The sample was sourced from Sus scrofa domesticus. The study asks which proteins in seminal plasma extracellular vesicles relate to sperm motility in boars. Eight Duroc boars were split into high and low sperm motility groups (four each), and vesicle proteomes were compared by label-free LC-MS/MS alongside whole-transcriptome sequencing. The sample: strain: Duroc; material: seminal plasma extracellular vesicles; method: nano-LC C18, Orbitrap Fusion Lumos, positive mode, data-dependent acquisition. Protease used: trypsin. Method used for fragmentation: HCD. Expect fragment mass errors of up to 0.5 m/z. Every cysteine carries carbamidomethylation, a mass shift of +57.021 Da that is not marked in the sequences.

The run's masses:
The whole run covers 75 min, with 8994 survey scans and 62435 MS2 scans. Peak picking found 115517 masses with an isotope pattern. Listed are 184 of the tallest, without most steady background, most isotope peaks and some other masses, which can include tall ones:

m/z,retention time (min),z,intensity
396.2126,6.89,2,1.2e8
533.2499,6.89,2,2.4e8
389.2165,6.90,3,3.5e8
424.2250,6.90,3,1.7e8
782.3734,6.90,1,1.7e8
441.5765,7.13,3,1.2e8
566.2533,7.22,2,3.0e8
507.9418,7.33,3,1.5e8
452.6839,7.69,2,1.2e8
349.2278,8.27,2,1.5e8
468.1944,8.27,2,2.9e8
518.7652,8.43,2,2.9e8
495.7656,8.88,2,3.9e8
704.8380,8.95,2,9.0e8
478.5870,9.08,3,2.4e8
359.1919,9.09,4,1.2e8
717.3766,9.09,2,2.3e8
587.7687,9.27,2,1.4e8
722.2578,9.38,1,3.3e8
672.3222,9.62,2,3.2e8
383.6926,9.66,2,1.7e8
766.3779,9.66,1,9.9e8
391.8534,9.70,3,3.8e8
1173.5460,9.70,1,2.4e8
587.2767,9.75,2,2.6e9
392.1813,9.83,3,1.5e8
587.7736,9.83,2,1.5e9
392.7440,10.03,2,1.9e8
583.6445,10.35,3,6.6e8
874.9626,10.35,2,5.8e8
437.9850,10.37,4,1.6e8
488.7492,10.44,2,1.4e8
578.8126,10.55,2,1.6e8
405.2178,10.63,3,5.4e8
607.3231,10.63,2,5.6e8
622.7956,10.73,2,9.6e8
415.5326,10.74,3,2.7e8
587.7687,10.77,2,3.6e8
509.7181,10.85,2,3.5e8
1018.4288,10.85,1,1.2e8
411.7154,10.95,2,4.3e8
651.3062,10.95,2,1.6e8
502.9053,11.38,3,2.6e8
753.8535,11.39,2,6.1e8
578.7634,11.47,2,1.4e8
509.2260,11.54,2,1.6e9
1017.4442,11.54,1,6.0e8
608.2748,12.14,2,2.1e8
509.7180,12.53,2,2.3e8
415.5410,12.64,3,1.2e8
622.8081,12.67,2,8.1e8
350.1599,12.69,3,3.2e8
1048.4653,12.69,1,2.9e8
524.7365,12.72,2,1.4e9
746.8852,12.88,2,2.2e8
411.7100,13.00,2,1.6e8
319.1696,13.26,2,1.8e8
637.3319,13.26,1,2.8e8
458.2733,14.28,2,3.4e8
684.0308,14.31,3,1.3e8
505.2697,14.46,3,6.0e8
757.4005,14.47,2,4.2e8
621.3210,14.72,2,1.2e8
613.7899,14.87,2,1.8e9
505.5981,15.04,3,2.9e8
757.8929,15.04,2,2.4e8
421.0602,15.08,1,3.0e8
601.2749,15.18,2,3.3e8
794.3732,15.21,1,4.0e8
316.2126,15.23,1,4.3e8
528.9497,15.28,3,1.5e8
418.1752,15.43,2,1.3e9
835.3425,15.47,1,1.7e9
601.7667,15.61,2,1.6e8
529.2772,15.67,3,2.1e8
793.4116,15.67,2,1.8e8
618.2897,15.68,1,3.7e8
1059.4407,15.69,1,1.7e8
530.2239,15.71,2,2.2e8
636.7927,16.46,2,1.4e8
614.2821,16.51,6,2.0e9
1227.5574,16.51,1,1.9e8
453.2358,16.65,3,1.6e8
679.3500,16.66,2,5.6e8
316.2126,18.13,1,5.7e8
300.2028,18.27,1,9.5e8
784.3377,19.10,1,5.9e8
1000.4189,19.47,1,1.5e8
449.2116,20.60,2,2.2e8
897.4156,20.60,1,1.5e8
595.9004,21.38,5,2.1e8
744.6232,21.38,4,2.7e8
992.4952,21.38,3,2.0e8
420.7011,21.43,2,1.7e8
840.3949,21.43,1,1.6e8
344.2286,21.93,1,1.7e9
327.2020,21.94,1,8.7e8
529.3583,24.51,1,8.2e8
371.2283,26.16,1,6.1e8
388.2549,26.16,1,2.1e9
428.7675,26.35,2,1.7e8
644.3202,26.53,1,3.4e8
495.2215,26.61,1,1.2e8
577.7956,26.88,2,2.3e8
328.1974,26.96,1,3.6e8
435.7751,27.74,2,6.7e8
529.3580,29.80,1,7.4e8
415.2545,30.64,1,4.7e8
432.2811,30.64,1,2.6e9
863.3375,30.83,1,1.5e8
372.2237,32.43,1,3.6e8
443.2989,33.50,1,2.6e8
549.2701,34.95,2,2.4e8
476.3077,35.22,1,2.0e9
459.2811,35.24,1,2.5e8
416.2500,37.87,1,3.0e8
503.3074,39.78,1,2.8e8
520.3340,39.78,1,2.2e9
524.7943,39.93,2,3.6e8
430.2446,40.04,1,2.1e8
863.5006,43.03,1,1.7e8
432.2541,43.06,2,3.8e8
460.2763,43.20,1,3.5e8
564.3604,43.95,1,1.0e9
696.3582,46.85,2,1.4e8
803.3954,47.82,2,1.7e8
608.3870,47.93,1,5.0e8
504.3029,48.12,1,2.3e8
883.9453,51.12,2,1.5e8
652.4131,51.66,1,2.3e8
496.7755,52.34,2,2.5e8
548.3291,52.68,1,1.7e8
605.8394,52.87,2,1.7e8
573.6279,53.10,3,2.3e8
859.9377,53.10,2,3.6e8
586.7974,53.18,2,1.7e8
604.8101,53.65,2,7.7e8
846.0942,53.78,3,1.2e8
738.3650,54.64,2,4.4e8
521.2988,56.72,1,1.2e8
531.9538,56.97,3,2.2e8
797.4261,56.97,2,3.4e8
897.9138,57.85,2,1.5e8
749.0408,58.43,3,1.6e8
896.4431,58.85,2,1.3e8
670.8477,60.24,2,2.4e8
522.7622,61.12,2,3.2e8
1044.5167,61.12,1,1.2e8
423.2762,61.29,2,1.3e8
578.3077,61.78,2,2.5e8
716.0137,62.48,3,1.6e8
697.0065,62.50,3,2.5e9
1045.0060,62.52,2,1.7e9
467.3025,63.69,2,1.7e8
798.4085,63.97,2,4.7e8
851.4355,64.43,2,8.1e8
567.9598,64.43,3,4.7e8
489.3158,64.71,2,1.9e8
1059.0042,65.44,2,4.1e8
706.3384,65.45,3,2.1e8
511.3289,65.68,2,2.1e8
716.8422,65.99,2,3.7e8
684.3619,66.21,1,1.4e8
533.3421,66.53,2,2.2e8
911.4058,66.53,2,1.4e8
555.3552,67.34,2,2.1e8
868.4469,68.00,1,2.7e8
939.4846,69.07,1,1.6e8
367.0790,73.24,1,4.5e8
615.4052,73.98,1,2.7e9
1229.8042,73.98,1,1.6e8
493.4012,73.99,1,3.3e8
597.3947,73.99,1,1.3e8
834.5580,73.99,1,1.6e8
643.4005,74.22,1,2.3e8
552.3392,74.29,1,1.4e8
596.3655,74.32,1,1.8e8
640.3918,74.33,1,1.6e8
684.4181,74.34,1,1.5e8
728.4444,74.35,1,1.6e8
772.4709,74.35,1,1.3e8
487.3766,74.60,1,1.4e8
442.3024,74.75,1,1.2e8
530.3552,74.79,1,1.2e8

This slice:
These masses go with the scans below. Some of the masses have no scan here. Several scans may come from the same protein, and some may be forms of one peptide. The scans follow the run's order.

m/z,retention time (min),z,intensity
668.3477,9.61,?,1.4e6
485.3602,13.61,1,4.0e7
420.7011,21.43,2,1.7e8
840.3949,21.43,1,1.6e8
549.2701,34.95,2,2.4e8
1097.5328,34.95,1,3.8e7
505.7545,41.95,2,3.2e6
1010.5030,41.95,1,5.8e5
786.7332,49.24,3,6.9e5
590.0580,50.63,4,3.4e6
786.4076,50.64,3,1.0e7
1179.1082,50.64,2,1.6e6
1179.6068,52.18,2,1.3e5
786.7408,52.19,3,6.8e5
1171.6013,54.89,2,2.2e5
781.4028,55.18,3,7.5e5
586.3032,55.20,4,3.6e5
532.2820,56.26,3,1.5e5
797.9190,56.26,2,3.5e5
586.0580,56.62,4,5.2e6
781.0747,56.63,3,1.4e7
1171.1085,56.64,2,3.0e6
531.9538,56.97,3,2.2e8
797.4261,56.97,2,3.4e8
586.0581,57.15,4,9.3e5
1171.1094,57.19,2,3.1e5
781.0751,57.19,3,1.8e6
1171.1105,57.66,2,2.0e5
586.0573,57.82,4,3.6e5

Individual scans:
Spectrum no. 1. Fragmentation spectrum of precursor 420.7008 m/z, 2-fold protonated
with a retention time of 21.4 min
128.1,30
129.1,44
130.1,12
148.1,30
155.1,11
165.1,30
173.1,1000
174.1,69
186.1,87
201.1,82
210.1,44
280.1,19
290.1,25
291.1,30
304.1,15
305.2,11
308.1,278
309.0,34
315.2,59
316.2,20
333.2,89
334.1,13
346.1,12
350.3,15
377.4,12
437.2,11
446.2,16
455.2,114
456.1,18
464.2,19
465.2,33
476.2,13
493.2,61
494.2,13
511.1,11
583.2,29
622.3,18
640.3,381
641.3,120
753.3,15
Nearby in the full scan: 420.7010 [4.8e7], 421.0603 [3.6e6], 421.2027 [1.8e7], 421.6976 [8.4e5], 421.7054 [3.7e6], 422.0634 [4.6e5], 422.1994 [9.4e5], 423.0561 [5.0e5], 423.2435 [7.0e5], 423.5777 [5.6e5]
Peak identities: 148.1: y1, 308.1: y2, 455.2: y3, 583.2: y4, 640.3: y5, 201.1: b2, 290.1: y2-H2O, 291.1: y2-NH3, 173.1: a2, 456.1: y3 isotope, 641.3: y5 isotope
ID: SLGKFCE
Match confidence: 0.99
Not ruled out: n/a

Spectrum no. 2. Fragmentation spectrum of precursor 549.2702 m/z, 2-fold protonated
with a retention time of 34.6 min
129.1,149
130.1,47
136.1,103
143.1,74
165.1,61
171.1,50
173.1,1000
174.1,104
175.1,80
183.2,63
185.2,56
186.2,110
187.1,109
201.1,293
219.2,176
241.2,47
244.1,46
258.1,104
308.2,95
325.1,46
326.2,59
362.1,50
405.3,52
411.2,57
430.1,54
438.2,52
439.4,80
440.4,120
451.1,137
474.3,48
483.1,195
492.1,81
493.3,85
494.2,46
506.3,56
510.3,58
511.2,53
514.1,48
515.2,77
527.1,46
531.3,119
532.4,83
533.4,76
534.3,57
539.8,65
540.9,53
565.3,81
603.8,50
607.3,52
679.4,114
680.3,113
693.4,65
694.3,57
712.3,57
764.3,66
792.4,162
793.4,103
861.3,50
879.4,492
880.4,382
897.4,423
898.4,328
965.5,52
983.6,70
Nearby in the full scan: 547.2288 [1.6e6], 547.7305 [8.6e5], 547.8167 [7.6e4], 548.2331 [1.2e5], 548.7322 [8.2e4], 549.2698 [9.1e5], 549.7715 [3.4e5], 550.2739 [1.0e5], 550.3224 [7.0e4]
Compared with scan 1, the neutral mass is about 257.14 Da heavier. The peaks in common include scan 1's b2. Shifted by that mass: scan 1's y1 to 405.3 (y4 here), y2 to 565.3 (y5 here), y3 to 712.3 (y6 here), y5 to 897.4 (y8 here).
Peak identities: 219.2: y2, 405.3: y4, 565.3: y5, 712.3: y6, 897.4: y8, 201.1: b2, 258.1: b3, 693.4: b6, 879.4: b8, 183.2: b2-H2O, 861.3: b8-H2O, 173.1: a2, 440.4: b8++ or y8-H2O++
ID: SLGKFCEGLS
Match confidence: 0.99
Not ruled out: n/a

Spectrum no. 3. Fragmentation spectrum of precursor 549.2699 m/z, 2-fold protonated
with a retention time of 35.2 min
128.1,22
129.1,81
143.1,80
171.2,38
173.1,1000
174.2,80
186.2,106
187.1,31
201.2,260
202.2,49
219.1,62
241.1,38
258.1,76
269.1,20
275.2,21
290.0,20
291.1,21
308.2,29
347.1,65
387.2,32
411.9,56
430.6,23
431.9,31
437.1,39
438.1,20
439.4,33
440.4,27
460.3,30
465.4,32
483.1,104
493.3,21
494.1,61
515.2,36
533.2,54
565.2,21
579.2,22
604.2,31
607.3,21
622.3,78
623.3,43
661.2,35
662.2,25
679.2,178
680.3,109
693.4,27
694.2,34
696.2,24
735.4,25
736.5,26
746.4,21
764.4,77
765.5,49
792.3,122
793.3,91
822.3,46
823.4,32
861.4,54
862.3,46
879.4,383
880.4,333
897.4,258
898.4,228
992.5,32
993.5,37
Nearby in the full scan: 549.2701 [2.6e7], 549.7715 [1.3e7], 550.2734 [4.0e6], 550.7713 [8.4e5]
Same precursor as scan 2. The peaks in common include scan 2's b2, b6, b8, y2, y5 and y8.
Peak identities: 219.1: y2, 565.2: y5, 897.4: y8, 201.2: b2, 693.4: b6, 879.4: b8, 387.2: y4-H2O, 694.2: y6-H2O, 993.5: y9-NH3, 515.2: b5-H2O, 861.4: b8-H2O, 173.1: a2
ID: SLGKFCEGLS
Match confidence: 0.99
Not ruled out: n/a

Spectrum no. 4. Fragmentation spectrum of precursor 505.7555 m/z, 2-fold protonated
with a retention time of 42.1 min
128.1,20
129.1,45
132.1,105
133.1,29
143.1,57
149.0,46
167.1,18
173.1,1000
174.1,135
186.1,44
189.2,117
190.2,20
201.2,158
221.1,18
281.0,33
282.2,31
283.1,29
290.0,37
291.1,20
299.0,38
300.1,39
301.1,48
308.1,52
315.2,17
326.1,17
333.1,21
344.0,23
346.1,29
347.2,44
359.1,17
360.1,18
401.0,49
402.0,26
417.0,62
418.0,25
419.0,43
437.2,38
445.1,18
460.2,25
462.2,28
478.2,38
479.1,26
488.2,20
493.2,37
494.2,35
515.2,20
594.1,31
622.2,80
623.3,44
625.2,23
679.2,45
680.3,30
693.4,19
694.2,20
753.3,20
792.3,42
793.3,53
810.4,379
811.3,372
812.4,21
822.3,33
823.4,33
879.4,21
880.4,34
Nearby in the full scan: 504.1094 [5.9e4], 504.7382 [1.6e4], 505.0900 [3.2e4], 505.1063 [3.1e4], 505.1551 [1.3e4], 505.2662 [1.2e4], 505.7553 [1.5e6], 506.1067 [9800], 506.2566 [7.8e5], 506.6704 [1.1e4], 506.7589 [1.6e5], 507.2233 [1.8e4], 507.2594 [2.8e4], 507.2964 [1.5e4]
Compared with scan 3, the neutral mass is about 87.03 Da lighter. The peaks in common include that scan's b2, b6 and b8. Shifted by that mass: scan 3's y2 to 132.1 (y1 here), y5 to 478.2 (y4 here), y8 to 810.4 (y7 here).
Peak identities: 132.1: y1, 189.2: y2, 478.2: y4, 625.2: y5, 810.4: y7, 201.2: b2, 693.4: b6, 822.3: b7, 879.4: b8, 460.2: y4-H2O, 792.3: y7-H2O, 793.3: y7-NH3, 173.1: a2
ID: SLGKFCEGL
Match confidence: 0.99
Not ruled out: n/a

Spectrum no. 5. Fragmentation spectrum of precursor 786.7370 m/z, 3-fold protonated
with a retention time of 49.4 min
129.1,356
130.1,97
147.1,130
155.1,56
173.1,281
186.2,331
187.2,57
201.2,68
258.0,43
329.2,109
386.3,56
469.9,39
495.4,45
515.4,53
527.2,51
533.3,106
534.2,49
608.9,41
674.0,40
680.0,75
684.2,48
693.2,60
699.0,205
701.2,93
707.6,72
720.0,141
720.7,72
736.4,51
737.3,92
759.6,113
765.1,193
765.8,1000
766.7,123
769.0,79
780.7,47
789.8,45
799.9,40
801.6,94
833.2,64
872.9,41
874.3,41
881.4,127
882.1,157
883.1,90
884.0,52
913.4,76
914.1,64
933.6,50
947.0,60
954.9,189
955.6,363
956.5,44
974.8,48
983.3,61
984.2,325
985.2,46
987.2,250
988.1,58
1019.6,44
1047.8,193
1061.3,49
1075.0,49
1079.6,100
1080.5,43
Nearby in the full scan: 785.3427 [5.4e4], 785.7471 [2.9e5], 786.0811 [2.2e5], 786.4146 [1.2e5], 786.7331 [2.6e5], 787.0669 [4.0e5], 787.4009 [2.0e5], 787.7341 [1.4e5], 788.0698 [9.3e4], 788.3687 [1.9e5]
Peak identities: 147.1: y1, 469.9: y9++, 684.2: y13++, 769.0: y15++, 913.4: y17++, 987.2: y18++, 701.2: y19+++, 720.0: y20+++, 201.2: b2, 258.0: b3, 386.3: b4, 129.1: y1-H2O, 329.2: y3-H2O, 515.4: b5-H2O, 173.1: a2, 533.3: b5 or y5-H2O, 1079.6: b10 or y20++
ID: SLGKFCEGLSILN(+0.98)RGSSGM(+15.99)TVK
Match confidence: 0.75
Not ruled out: n/a

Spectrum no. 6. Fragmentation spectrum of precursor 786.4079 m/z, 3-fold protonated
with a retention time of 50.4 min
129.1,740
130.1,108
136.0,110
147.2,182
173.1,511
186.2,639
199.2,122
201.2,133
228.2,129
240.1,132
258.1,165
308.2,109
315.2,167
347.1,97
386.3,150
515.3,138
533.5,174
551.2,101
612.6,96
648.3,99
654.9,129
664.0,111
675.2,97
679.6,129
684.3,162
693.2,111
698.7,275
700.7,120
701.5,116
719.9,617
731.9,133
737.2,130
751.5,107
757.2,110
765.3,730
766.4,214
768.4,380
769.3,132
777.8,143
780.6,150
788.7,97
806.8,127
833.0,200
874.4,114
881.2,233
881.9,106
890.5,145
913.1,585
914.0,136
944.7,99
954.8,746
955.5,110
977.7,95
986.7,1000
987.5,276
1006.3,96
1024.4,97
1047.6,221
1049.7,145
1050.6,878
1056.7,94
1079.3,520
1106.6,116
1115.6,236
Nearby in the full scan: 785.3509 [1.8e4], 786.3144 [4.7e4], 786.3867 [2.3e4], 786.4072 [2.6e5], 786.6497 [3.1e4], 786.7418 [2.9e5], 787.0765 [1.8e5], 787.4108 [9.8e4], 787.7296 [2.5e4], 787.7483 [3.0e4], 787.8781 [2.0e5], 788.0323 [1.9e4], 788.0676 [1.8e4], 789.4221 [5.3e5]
Peak identities: 147.2: y1, 551.2: y5, 768.4: y15++, 833.0: y16++, 913.1: y17++, 986.7: y18++, 1050.6: y19++, 1079.3: y20++, 719.9: y20+++, 201.2: b2, 258.1: b3, 386.3: b4, 788.7: b14++, 1006.3: b19++, 1056.7: b20++, 129.1: y1-H2O, 228.2: y2-H2O, 240.1: b3-H2O, 515.3: b5-H2O, 1047.6: b20-H2O++, 173.1: a2, 347.1: y3 or b6++, 533.5: b5 or y5-H2O, 780.6: parent-H2O+++
ID: SLGKFCEGLSILNRGSSGM(+15.99)TVK
Match confidence: 0.99
Not ruled out: n/a

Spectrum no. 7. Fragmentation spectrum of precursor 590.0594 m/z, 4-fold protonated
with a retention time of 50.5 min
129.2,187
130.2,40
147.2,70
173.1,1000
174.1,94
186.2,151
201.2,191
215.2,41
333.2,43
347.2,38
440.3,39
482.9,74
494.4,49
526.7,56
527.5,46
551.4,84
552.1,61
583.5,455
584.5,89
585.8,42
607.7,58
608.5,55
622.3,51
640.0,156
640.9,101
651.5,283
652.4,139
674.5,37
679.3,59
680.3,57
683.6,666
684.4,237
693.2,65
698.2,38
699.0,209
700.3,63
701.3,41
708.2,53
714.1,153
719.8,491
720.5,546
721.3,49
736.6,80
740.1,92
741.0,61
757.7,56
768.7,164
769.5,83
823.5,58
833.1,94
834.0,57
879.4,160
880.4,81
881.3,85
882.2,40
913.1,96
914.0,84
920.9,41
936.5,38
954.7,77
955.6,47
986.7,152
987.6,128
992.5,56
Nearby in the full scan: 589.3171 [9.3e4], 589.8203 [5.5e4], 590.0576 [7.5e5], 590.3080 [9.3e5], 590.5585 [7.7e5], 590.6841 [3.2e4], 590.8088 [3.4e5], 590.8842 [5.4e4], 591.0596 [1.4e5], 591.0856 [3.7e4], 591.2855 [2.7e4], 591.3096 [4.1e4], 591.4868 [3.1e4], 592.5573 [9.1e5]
Same neutral mass as scan 6, at another charge and at about the same time. Shared peaks include scan 6's b2, y1, y5, y15++, y16++, y17++, y18++ and y20+++.
Peak identities: 147.2: y1, 494.4: y4, 551.4: y5, 583.5: y11++, 640.0: y12++, 683.6: y13++, 740.1: y14++, 768.7: y15++, 833.1: y16++, 913.1: y17++, 986.7: y18++, 719.8: y20+++, 201.2: b2, 879.4: b8, 440.3: b8++, 992.5: b9, 129.2: y1-H2O, 173.1: a2, 880.4: b8 isotope
ID: SLGKFCEGLSILNRGSSGM(+15.99)TVK
Match confidence: 0.99
Not ruled out: n/a

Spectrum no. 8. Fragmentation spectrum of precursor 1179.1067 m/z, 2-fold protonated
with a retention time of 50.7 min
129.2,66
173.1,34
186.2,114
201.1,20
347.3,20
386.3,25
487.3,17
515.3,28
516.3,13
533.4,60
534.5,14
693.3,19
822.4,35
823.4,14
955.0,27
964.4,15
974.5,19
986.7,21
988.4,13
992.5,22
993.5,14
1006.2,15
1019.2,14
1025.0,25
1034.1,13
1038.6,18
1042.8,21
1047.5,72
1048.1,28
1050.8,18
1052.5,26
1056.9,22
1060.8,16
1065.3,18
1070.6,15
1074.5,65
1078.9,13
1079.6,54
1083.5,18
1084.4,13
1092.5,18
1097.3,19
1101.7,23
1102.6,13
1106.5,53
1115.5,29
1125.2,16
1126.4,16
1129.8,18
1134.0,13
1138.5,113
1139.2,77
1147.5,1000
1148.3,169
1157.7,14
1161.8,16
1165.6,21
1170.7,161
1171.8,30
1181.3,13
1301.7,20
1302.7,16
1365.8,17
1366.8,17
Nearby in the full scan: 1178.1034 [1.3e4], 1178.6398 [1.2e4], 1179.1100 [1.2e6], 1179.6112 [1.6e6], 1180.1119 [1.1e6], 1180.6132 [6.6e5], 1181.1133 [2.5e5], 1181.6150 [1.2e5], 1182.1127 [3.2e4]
Peak identities: 347.3: y3, 1052.5: y10, 1165.6: y11, 986.7: y18++, 386.3: b4, 533.4: b5, 822.4: b7, 992.5: b9, 1079.6: b10, 129.2: y1-H2O, 1147.5: y11-H2O, 515.3: b5-H2O, 173.1: a2, 534.5: b5 isotope, 823.4: b7 isotope, 993.5: b9 isotope, 1148.3: y11-H2O isotope
ID: SLGKFCEGLSILNRGSSGM(+15.99)TVK
Match confidence: 0.99
Not ruled out: n/a

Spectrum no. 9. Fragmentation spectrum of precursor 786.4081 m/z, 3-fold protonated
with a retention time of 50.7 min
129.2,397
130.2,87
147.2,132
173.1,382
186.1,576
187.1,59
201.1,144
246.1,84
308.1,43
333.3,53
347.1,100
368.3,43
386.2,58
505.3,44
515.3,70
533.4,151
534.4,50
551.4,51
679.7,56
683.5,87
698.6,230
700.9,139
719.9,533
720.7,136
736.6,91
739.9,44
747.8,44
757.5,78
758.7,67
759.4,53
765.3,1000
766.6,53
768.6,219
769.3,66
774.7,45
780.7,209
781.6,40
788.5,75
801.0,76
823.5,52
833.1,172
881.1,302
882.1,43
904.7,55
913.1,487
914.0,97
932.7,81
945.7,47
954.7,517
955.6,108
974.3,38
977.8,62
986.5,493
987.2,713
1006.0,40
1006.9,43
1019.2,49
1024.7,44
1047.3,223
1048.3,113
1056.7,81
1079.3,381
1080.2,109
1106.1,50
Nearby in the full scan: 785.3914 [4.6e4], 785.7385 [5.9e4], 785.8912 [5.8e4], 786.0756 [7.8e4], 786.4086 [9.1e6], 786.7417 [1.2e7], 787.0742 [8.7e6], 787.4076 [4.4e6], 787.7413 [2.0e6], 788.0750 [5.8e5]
The same precursor as scan 6 and at about the same time. Recurring here: that scan's b20++, y1, y5, y15++, y16++, y17++, y18++ and y20+++.
Peak identities: 147.2: y1, 246.1: y2, 551.4: y5, 683.5: y13++, 739.9: y14++, 768.6: y15++, 833.1: y16++, 913.1: y17++, 986.5: y18++, 700.9: y19+++, 719.9: y20+++, 201.1: b2, 386.2: b4, 533.4: b5, 788.5: b14++, 932.7: b18++, 1006.0: b19++, 1056.7: b20++, 1106.1: b21++, 129.2: y1-H2O, 765.3: y8-NH3, 368.3: b4-H2O, 515.3: b5-H2O, 173.1: a2, 505.3: a5, 347.1: y3 or b6++, 1079.3: y20++ or b10, 780.7: parent-H2O+++, 534.4: b5 isotope
ID: SLGKFCEGLSILNRGSSGM(+15.99)TVK
Match confidence: 0.99
Not ruled out: n/a

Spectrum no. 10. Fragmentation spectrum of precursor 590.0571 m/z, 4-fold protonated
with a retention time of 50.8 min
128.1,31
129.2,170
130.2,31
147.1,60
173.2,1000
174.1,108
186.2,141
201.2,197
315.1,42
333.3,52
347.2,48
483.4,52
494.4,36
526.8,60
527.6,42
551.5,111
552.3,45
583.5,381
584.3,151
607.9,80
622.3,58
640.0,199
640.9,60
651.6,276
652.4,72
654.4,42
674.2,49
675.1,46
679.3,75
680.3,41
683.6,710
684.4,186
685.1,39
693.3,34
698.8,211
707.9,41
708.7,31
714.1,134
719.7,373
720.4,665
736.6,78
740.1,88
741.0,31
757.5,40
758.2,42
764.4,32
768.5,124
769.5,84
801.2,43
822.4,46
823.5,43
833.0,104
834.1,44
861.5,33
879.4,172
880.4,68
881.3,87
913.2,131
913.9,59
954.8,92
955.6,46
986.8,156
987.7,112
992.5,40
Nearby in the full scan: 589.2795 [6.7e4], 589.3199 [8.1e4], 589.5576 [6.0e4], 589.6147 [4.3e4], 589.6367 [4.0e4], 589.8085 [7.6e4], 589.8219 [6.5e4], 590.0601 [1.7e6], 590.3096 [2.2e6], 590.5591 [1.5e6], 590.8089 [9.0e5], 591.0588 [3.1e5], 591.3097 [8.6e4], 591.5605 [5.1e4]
The same neutral mass as scan 8, at another charge and at about the same time. Recurring here: that scan's b7, b9 and y18++.
Peak identities: 147.1: y1, 494.4: y4, 551.5: y5, 583.5: y11++, 640.0: y12++, 683.6: y13++, 740.1: y14++, 768.5: y15++, 833.0: y16++, 913.2: y17++, 986.8: y18++, 719.7: y20+++, 201.2: b2, 693.3: b6, 822.4: b7, 879.4: b8, 992.5: b9, 129.2: y1-H2O, 764.4: y8-H2O, 861.5: b8-H2O, 173.2: a2, 552.3: y5 isotope, 880.4: b8 isotope
ID: SLGKFCEGLSILNRGSSGM(+15.99)TVK
Match confidence: 0.99
Not ruled out: n/a

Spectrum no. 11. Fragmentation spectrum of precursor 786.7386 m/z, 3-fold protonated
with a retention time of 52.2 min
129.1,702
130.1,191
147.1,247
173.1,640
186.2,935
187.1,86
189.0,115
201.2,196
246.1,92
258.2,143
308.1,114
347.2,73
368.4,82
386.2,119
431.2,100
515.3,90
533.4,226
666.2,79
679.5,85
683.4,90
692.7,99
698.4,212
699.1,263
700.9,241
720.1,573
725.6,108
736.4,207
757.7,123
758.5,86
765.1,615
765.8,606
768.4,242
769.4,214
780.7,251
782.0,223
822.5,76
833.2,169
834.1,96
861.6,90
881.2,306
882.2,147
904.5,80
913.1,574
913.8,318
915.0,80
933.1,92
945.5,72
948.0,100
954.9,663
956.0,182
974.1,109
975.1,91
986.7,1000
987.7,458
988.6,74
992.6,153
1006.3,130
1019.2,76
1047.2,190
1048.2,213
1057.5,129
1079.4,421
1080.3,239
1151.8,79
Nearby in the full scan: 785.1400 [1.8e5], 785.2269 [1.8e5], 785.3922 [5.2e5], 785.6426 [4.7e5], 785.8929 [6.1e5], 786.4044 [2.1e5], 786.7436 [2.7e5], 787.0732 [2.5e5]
Peak identities: 147.1: y1, 246.1: y2, 683.4: y13++, 768.4: y15++, 833.2: y16++, 913.1: y17++, 986.7: y18++, 700.9: y19+++, 720.1: y20+++, 757.7: y21+++, 201.2: b2, 386.2: b4, 533.4: b5, 822.5: b7, 992.6: b9, 1006.3: b19++, 129.1: y1-H2O, 515.3: b5-H2O, 173.1: a2, 258.2: b3 or b5-H2O++, 1079.4: b10 or y20++, 780.7: parent-H2O+++
ID: SLGKFCEGLSILNRGSSGM(+15.99)TVK via the M+1 peak
Match confidence: 0.90
Not ruled out: n/a

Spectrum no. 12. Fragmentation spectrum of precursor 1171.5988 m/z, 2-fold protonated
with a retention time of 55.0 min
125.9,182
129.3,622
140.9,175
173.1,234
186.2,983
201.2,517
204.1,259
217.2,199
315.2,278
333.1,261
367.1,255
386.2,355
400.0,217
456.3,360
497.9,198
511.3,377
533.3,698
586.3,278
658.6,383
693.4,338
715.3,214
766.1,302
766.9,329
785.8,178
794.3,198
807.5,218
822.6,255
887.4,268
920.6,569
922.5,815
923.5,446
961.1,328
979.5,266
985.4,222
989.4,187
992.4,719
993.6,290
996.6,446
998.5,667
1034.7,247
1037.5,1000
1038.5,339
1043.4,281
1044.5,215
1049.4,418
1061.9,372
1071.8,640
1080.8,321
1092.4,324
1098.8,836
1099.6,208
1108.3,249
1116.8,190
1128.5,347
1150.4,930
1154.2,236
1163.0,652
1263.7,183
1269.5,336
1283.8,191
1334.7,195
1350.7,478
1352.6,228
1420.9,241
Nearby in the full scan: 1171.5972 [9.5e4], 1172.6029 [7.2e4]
Relative to scan 8, this peptide measures about 15.02 Da lighter. The peaks in common include scan 8's b4, b5, b7 and b9. Shifted by that mass: that scan's y10 to 1037.5, y11 to 1150.4.
Peak identities: 766.1: y8, 922.5: y9, 1037.5: y10, 1150.4: y11, 1263.7: y12, 1350.7: y13, 1043.4: y19++, 1071.8: y20++, 1128.5: y21++, 201.2: b2, 386.2: b4, 533.3: b5, 693.4: b6, 822.6: b7, 992.4: b9, 1420.9: b13, 998.5: b19++, 1098.8: b21++, 173.1: a2, 794.3: a7, 1163.0: parent-H2O++, 923.5: y9 isotope, 1038.5: y10 isotope
ID: SLGKFCEGLSILN(+0.98)RGSSGMTVK
Match confidence: 0.98
Not ruled out: n/a

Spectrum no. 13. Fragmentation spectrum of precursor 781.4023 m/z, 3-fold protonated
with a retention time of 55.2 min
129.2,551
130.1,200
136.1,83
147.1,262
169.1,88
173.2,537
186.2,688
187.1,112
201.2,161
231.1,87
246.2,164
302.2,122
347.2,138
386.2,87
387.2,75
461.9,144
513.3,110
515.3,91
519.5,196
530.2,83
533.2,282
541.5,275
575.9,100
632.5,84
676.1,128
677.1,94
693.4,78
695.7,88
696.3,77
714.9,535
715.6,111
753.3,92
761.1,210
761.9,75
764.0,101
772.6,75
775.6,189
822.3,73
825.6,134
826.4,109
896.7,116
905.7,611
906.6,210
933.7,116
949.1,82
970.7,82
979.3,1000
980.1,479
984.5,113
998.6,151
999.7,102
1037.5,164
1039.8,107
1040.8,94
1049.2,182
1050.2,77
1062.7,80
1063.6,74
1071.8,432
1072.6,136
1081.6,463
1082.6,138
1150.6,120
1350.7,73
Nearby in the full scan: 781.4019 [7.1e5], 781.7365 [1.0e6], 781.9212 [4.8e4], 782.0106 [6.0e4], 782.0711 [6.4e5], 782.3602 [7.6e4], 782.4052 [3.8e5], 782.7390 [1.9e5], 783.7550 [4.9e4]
The same neutral mass as scan 12, at another charge and at about the same time. The peaks in common include that scan's b5, b6, b7, b19++, y10, y11, y13 and y20++.
Peak identities: 147.1: y1, 246.2: y2, 347.2: y3, 461.9: y9++, 1037.5: y10, 519.5: y10++, 1150.6: y11, 575.9: y11++, 632.5: y12++, 1350.7: y13, 676.1: y13++, 761.1: y15++, 825.6: y16++, 905.7: y17++, 979.3: y18++, 1071.8: y20++, 714.9: y20+++, 201.2: b2, 386.2: b4, 533.2: b5, 693.4: b6, 822.3: b7, 998.6: b19++, 1049.2: b20++, 129.2: y1-H2O, 515.3: b5-H2O, 173.2: a2, 775.6: parent-H2O+++
ID: SLGKFCEGLSILN(+0.98)RGSSGMTVK
Match confidence: 0.95
Not ruled out: n/a

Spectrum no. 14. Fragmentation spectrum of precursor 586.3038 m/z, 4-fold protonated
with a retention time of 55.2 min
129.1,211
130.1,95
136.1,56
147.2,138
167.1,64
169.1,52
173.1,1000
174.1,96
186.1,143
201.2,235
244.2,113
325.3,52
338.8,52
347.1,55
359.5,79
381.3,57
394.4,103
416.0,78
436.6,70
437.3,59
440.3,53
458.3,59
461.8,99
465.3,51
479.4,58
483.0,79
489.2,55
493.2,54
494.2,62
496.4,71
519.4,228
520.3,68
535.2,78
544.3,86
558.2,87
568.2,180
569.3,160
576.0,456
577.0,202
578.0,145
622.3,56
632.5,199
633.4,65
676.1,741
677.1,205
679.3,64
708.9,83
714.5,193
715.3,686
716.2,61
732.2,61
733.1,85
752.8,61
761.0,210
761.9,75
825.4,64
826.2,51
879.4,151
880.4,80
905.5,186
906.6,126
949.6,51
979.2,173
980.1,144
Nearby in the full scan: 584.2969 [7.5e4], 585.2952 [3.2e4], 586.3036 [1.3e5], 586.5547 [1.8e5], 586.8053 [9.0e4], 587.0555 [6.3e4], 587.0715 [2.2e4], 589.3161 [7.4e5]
Same neutral mass as scan 13, in a different charge state and at about the same time. Shared peaks include scan 13's y9++, y10++, y11++, y12++, y13++, y15++, y16++ and y18++.
Peak identities: 147.2: y1, 535.2: y5, 622.3: y6, 461.8: y9++, 519.4: y10++, 576.0: y11++, 632.5: y12++, 676.1: y13++, 761.0: y15++, 825.4: y16++, 979.2: y18++, 201.2: b2, 879.4: b8, 440.3: b8++, 129.1: y1-H2O, 173.1: a2, 905.5: y17++ or y9-NH3, 880.4: b8 isotope
ID: SLGKFCEGLSILN(+0.98)RGSSGMTVK
Match confidence: 0.95
Not ruled out: n/a

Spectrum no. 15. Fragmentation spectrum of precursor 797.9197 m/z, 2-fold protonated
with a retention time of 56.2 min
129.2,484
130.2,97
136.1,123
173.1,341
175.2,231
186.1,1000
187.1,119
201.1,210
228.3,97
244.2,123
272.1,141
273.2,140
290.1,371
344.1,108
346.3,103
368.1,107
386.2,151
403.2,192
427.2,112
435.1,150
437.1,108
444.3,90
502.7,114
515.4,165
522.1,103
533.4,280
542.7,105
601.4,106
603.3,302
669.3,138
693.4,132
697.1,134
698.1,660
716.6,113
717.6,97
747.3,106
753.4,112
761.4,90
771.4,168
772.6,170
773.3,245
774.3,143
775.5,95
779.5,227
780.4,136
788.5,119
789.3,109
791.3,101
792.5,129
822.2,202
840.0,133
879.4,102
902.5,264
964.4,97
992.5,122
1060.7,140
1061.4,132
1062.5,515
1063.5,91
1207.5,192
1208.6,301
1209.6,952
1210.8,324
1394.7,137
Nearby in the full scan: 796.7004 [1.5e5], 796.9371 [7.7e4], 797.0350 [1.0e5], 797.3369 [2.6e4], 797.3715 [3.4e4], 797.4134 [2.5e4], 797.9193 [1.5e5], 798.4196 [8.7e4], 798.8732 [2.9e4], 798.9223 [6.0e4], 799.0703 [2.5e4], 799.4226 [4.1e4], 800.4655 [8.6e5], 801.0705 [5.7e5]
Against scan 12, the neutral mass is about 747.36 Da lighter. The peaks in common include that scan's b2, b5, b6, b7 and b9. Moved by the same mass, divided by the ion's charge: that scan's y9 to 175.2 (y1 here), y10 to 290.1 (y2 here), y11 to 403.2 (y3 here), y13 to 603.3 (y5 here), y19++ to 669.3 (y11++ here).
Peak identities: 175.2: y1, 290.1: y2, 403.2: y3, 603.3: y5, 773.3: y7, 902.5: y8, 1062.5: y9, 1209.6: y10, 669.3: y11++, 1394.7: y12, 698.1: y12++, 201.1: b2, 533.4: b5, 693.4: b6, 822.2: b7, 879.4: b8, 992.5: b9, 272.1: y2-H2O, 368.1: b4-H2O, 173.1: a2, 386.2: b4 or y3-NH3, 774.3: y7 isotope, 1063.5: y9 isotope, 1210.8: y10 isotope
ID: SLGKFCEGLSILN(+0.98)R
Match confidence: 0.98
Not ruled out: n/a

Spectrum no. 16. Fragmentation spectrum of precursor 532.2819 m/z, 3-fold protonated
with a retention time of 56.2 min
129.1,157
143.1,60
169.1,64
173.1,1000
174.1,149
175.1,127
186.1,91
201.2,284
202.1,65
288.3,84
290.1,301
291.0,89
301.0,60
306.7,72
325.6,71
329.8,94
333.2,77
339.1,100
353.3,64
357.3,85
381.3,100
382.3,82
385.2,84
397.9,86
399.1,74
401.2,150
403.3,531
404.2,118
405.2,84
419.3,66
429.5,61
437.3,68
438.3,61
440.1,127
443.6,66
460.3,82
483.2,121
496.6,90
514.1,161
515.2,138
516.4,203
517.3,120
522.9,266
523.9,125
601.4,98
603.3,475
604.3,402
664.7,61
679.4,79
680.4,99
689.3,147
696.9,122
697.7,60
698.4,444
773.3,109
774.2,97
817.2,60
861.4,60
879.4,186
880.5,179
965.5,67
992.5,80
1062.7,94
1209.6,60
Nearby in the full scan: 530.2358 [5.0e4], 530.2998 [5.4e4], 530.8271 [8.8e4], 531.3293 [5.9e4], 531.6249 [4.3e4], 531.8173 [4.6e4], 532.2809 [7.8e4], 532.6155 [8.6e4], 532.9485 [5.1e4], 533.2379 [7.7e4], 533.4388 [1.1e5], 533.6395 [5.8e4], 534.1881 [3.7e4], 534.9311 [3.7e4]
The same neutral mass as scan 15, at another charge and at about the same time. The peaks in common include scan 15's y1, y2, y3, y5, y7, y9, y10 and y12++.
Peak identities: 175.1: y1, 290.1: y2, 403.3: y3, 516.4: y4, 603.3: y5, 773.3: y7, 1062.7: y9, 1209.6: y10, 698.4: y12++, 201.2: b2, 879.4: b8, 440.1: b8++, 992.5: b9, 496.6: b9++, 385.2: y3-H2O, 522.9: y9-H2O++, 861.4: b8-H2O, 173.1: a2, 404.2: y3 isotope
ID: SLGKFCEGLSILN(+0.98)R
Match confidence: 0.99
Not ruled out: n/a

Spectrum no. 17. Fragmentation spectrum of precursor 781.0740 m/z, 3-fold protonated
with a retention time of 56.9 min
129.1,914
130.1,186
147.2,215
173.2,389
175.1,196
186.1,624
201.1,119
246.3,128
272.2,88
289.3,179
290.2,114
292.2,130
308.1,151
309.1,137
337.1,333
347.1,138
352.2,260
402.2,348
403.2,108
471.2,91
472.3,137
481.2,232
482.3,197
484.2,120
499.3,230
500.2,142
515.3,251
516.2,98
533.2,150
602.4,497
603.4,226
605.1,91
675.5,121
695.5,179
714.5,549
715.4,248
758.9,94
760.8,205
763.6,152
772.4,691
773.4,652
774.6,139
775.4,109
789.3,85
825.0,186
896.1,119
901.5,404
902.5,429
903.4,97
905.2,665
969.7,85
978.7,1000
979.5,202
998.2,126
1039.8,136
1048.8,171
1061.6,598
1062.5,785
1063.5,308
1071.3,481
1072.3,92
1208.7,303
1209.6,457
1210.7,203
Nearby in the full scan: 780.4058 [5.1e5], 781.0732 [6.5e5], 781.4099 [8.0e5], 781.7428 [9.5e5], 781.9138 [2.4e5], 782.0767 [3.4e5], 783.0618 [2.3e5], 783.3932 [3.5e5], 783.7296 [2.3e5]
Against scan 12, this peptide measures about 0.98 Da lighter. The peaks in common include that scan's b2, b5, b19++ and y20++.
Peak identities: 147.2: y1, 246.3: y2, 675.5: y13++, 760.8: y15++, 825.0: y16++, 905.2: y17++, 978.7: y18++, 1071.3: y20++, 714.5: y20+++, 201.1: b2, 533.2: b5, 998.2: b19++, 1048.8: b20++, 129.1: y1-H2O, 515.3: b5-H2O, 1061.6: b10-H2O, 173.2: a2, 347.1: y3 or b6++, 516.2: b5-H2O isotope
ID: SLGKFCEGLSILNRGSSGMTVK
Match confidence: 0.90
Not ruled out: n/a

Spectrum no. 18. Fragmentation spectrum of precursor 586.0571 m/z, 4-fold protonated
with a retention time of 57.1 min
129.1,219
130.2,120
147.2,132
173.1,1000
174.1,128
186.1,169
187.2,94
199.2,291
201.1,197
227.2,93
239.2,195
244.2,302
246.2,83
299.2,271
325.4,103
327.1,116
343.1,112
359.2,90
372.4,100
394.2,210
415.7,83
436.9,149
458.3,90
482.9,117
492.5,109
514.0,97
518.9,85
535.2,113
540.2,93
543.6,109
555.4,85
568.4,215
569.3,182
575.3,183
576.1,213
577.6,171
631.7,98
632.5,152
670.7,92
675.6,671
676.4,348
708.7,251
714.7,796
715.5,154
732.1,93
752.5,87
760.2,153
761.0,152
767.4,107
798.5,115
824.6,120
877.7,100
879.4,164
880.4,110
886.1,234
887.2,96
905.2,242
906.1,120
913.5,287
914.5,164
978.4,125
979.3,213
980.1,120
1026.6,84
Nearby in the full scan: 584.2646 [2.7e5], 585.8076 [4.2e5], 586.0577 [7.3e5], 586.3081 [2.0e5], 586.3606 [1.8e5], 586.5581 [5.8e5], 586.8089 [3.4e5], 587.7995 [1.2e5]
The same neutral mass as scan 17, at another charge and at about the same time. Shared peaks include that scan's b2, y1, y2, y13++, y17++, y18++ and y20+++.
Peak identities: 147.2: y1, 246.2: y2, 535.2: y5, 518.9: y10++, 575.3: y11++, 675.6: y13++, 732.1: y14++, 905.2: y17++, 978.4: y18++, 714.7: y20+++, 201.1: b2, 879.4: b8, 129.1: y1-H2O, 173.1: a2, 880.4: b8 isotope
ID: SLGKFCEGLSILNRGSSGMTVK
Match confidence: 0.99
Not ruled out: n/a

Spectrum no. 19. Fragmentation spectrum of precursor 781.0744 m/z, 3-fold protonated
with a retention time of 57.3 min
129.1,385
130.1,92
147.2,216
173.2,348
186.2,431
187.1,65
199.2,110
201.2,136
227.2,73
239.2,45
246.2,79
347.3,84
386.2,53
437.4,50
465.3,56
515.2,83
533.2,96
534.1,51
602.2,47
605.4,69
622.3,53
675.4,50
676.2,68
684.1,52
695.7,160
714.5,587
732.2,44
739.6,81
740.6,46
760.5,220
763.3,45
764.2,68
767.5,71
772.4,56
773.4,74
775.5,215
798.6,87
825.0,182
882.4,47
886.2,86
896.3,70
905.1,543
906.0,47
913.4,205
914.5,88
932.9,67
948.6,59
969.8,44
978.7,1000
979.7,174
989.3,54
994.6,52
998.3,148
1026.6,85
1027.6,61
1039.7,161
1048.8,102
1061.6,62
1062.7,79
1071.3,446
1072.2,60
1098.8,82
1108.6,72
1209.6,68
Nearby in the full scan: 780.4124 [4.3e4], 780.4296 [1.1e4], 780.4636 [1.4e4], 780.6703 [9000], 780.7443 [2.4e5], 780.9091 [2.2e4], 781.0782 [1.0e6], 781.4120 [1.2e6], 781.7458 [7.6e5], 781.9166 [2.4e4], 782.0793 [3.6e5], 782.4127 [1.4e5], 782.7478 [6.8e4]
The same precursor as scan 17 and at about the same time. Shared peaks include that scan's y1, y2, y15++, y16++, y17++, y18++, y20++ and y20+++.
Peak identities: 147.2: y1, 246.2: y2, 347.3: y3, 622.3: y6, 732.2: y14++, 760.5: y15++, 825.0: y16++, 905.1: y17++, 978.7: y18++, 695.7: y19+++, 1071.3: y20++, 714.5: y20+++, 201.2: b2, 386.2: b4, 533.2: b5, 932.9: b18++, 998.3: b19++, 1048.8: b20++, 129.1: y1-H2O, 605.4: y6-NH3, 1061.6: b10-H2O, 1039.7: b20-H2O++, 173.2: a2, 775.5: parent-H2O+++
ID: SLGKFCEGLSILNRGSSGMTVK
Match confidence: 0.99
Not ruled out: n/a

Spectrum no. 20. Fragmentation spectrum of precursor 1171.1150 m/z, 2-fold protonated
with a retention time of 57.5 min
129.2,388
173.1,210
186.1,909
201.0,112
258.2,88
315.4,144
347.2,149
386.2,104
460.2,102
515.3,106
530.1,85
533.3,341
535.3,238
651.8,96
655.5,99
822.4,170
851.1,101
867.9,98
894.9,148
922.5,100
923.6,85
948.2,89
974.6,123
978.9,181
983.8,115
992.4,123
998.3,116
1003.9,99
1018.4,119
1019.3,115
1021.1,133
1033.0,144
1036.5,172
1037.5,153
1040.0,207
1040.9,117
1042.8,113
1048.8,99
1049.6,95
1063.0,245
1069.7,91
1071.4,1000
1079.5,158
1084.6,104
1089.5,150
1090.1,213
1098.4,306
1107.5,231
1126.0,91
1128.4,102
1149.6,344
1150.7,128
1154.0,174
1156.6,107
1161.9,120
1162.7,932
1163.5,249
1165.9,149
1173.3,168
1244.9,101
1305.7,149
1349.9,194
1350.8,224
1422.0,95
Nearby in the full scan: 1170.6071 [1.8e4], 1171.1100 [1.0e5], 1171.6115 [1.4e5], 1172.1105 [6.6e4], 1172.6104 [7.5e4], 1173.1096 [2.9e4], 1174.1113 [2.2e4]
Same neutral mass as scan 19, in a different charge state and at about the same time. Shared peaks include that scan's b2, b4, b5, y3 and y20++.
Peak identities: 347.2: y3, 535.3: y5, 922.5: y9, 1036.5: y10, 1149.6: y11, 1071.4: y20++, 201.0: b2, 258.2: b3, 386.2: b4, 533.3: b5, 822.4: b7, 992.4: b9, 1079.5: b10, 1305.7: b12, 1098.4: b21++, 129.2: y1-H2O, 515.3: b5-H2O, 974.6: b9-H2O, 173.1: a2, 1150.7: y11 isotope
ID: SLGKFCEGLSILNRGSSGMTVK
Match confidence: 0.90
Not ruled out: n/a

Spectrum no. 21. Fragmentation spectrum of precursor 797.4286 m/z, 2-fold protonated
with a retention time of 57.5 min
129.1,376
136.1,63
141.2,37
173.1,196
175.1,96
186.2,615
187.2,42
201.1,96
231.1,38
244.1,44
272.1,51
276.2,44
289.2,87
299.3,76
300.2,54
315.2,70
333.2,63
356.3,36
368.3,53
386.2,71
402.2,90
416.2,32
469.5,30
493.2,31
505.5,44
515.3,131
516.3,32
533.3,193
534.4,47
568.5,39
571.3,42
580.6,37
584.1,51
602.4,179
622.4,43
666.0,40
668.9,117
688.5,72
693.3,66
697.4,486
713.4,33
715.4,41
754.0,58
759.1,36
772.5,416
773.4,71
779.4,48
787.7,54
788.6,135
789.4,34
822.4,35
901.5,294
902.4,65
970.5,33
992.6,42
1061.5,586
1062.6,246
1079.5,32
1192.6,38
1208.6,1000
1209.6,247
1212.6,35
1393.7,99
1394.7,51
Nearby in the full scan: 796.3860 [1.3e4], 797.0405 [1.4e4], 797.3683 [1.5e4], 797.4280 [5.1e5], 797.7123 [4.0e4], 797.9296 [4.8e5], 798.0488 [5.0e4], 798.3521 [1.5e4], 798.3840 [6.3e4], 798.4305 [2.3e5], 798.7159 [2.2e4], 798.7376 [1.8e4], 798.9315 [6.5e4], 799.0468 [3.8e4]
Compared with scan 16, this peptide measures about 0.98 Da lighter. Shared peaks include that scan's b2, b9 and y1.
Peak identities: 175.1: y1, 289.2: y2, 402.2: y3, 602.4: y5, 715.4: y6, 772.5: y7, 901.5: y8, 1061.5: y9, 1208.6: y10, 668.9: y11++, 1393.7: y12, 697.4: y12++, 754.0: y13++, 201.1: b2, 386.2: b4, 533.3: b5, 693.3: b6, 822.4: b7, 992.6: b9, 1079.5: b10, 1192.6: b11, 272.1: y2-NH3, 368.3: b4-H2O, 173.1: a2, 515.3: y4 or b5-H2O, 788.6: parent-H2O++, 534.4: b5 isotope, 773.4: y7 isotope, 902.4: y8 isotope, 1062.6: y9 isotope, 1209.6: y10 isotope, 1394.7: y12 isotope
ID: SLGKFCEGLSILNR
Match confidence: 0.99
Not ruled out: n/a

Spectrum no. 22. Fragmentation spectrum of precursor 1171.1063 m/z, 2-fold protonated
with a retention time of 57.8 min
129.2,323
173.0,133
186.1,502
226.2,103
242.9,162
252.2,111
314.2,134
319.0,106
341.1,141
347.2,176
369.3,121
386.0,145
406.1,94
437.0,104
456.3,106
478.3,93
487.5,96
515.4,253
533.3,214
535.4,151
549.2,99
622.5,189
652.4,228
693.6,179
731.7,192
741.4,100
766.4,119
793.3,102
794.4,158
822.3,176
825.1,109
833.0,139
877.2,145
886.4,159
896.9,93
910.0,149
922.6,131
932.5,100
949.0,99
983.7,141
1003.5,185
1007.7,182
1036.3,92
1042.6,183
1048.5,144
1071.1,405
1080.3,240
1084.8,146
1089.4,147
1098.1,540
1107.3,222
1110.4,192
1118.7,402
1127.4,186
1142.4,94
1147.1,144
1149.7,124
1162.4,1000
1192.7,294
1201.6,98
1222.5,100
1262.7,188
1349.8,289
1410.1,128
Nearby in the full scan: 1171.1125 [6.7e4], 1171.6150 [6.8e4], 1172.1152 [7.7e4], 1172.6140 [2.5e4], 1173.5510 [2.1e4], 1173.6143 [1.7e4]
The same neutral mass as scan 17, at another charge. The peaks in common include that scan's b5, y16++ and y20++.
Peak identities: 347.2: y3, 478.3: y4, 535.4: y5, 622.5: y6, 766.4: y8, 922.6: y9, 1036.3: y10, 1149.7: y11, 1262.7: y12, 1349.8: y13, 825.1: y16++, 1042.6: y19++, 1071.1: y20++, 386.0: b4, 533.3: b5, 693.6: b6, 822.3: b7, 1192.7: b11, 1098.1: b21++, 129.2: y1-H2O, 1118.7: y21-H2O++, 369.3: b4-NH3, 515.4: b5-H2O, 173.0: a2, 794.4: a7, 1162.4: parent-H2O++
ID: SLGKFCEGLSILNRGSSGMTVK
Match confidence: 0.99
Not ruled out: n/a

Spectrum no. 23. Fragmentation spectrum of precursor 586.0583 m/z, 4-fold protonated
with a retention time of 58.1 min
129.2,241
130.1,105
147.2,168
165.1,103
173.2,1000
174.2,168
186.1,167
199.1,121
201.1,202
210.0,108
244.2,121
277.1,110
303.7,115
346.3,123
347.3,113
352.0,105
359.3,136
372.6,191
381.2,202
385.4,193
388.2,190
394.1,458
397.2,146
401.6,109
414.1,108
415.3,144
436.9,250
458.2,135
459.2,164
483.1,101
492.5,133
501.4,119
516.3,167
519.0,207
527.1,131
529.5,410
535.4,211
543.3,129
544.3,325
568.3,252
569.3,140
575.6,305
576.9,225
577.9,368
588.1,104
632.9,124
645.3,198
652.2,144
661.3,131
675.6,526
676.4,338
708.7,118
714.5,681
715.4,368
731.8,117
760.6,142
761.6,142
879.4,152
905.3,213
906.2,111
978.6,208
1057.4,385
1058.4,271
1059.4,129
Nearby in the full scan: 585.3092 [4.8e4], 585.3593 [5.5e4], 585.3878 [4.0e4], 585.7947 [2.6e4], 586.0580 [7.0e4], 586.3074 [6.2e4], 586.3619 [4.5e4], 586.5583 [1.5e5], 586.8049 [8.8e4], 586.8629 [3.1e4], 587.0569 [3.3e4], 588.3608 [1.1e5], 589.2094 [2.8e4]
The same neutral mass as scan 19, at another charge. Shared peaks include scan 19's b2, y1, y14++, y15++, y18++ and y20+++.
Peak identities: 147.2: y1, 535.4: y5, 519.0: y10++, 575.6: y11++, 675.6: y13++, 731.8: y14++, 760.6: y15++, 978.6: y18++, 714.5: y20+++, 201.1: b2, 879.4: b8, 129.2: y1-H2O, 516.3: b5-NH3, 173.2: a2
ID: SLGKFCEGLSILNRGSSGMTVK
Match confidence: 0.99
Not ruled out: n/a

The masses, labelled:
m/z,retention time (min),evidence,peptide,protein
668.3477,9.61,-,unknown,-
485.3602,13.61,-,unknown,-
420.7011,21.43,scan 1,SLGKFCE,Major seminal plasma glycoprotein PSP-I (P35495)
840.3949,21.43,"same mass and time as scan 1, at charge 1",SLGKFCE,Major seminal plasma glycoprotein PSP-I (P35495)
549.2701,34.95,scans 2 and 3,SLGKFCEGLS,Major seminal plasma glycoprotein PSP-I (P35495)
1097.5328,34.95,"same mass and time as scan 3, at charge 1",SLGKFCEGLS,Major seminal plasma glycoprotein PSP-I (P35495)
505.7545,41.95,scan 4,SLGKFCEGL,Major seminal plasma glycoprotein PSP-I (P35495)
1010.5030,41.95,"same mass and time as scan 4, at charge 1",SLGKFCEGL,Major seminal plasma glycoprotein PSP-I (P35495)
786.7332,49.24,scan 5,SLGKFCEGLSILN(+0.98)RGSSGM(+15.99)TVK (uncertain),"Major seminal plasma glycoprotein PSP-I (P35495), if the peptide is right"
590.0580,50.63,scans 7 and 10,SLGKFCEGLSILNRGSSGM(+15.99)TVK,Major seminal plasma glycoprotein PSP-I (P35495)
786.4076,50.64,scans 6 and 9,SLGKFCEGLSILNRGSSGM(+15.99)TVK,Major seminal plasma glycoprotein PSP-I (P35495)
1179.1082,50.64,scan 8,SLGKFCEGLSILNRGSSGM(+15.99)TVK,Major seminal plasma glycoprotein PSP-I (P35495)
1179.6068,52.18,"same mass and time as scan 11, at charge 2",SLGKFCEGLSILNRGSSGM(+15.99)TVK via the M+1 peak,Major seminal plasma glycoprotein PSP-I (P35495)
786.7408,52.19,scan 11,SLGKFCEGLSILNRGSSGM(+15.99)TVK via the M+1 peak,Major seminal plasma glycoprotein PSP-I (P35495)
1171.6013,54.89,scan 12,SLGKFCEGLSILN(+0.98)RGSSGMTVK,Major seminal plasma glycoprotein PSP-I (P35495)
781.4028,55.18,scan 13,SLGKFCEGLSILN(+0.98)RGSSGMTVK,Major seminal plasma glycoprotein PSP-I (P35495)
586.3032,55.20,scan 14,SLGKFCEGLSILN(+0.98)RGSSGMTVK,Major seminal plasma glycoprotein PSP-I (P35495)
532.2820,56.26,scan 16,SLGKFCEGLSILN(+0.98)R,Major seminal plasma glycoprotein PSP-I (P35495)
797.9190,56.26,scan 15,SLGKFCEGLSILN(+0.98)R,Major seminal plasma glycoprotein PSP-I (P35495)
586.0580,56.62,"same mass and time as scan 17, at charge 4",SLGKFCEGLSILNRGSSGMTVK,Major seminal plasma glycoprotein PSP-I (P35495)
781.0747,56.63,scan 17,SLGKFCEGLSILNRGSSGMTVK,Major seminal plasma glycoprotein PSP-I (P35495)
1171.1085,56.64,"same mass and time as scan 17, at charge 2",SLGKFCEGLSILNRGSSGMTVK,Major seminal plasma glycoprotein PSP-I (P35495)
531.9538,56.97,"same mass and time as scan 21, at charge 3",SLGKFCEGLSILNR,Major seminal plasma glycoprotein PSP-I (P35495)
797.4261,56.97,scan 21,SLGKFCEGLSILNR,Major seminal plasma glycoprotein PSP-I (P35495)
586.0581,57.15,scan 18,SLGKFCEGLSILNRGSSGMTVK,Major seminal plasma glycoprotein PSP-I (P35495)
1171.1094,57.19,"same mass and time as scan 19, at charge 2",SLGKFCEGLSILNRGSSGMTVK,Major seminal plasma glycoprotein PSP-I (P35495)
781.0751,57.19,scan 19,SLGKFCEGLSILNRGSSGMTVK,Major seminal plasma glycoprotein PSP-I (P35495)
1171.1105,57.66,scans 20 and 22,SLGKFCEGLSILNRGSSGMTVK,Major seminal plasma glycoprotein PSP-I (P35495)
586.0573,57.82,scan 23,SLGKFCEGLSILNRGSSGMTVK,Major seminal plasma glycoprotein PSP-I (P35495)

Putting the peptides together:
- Scans 1, 2, 3, 4, 6, 7, 8, 9, 10, 11, 12, 13, 14, 15, 16, 17, 18, 19, 20, 21, 22 and 23: 5 peptides of Major seminal plasma glycoprotein PSP-I (P35495). These scans cover residues 90-111 of its 133 residues. Scan 5 may belong here too.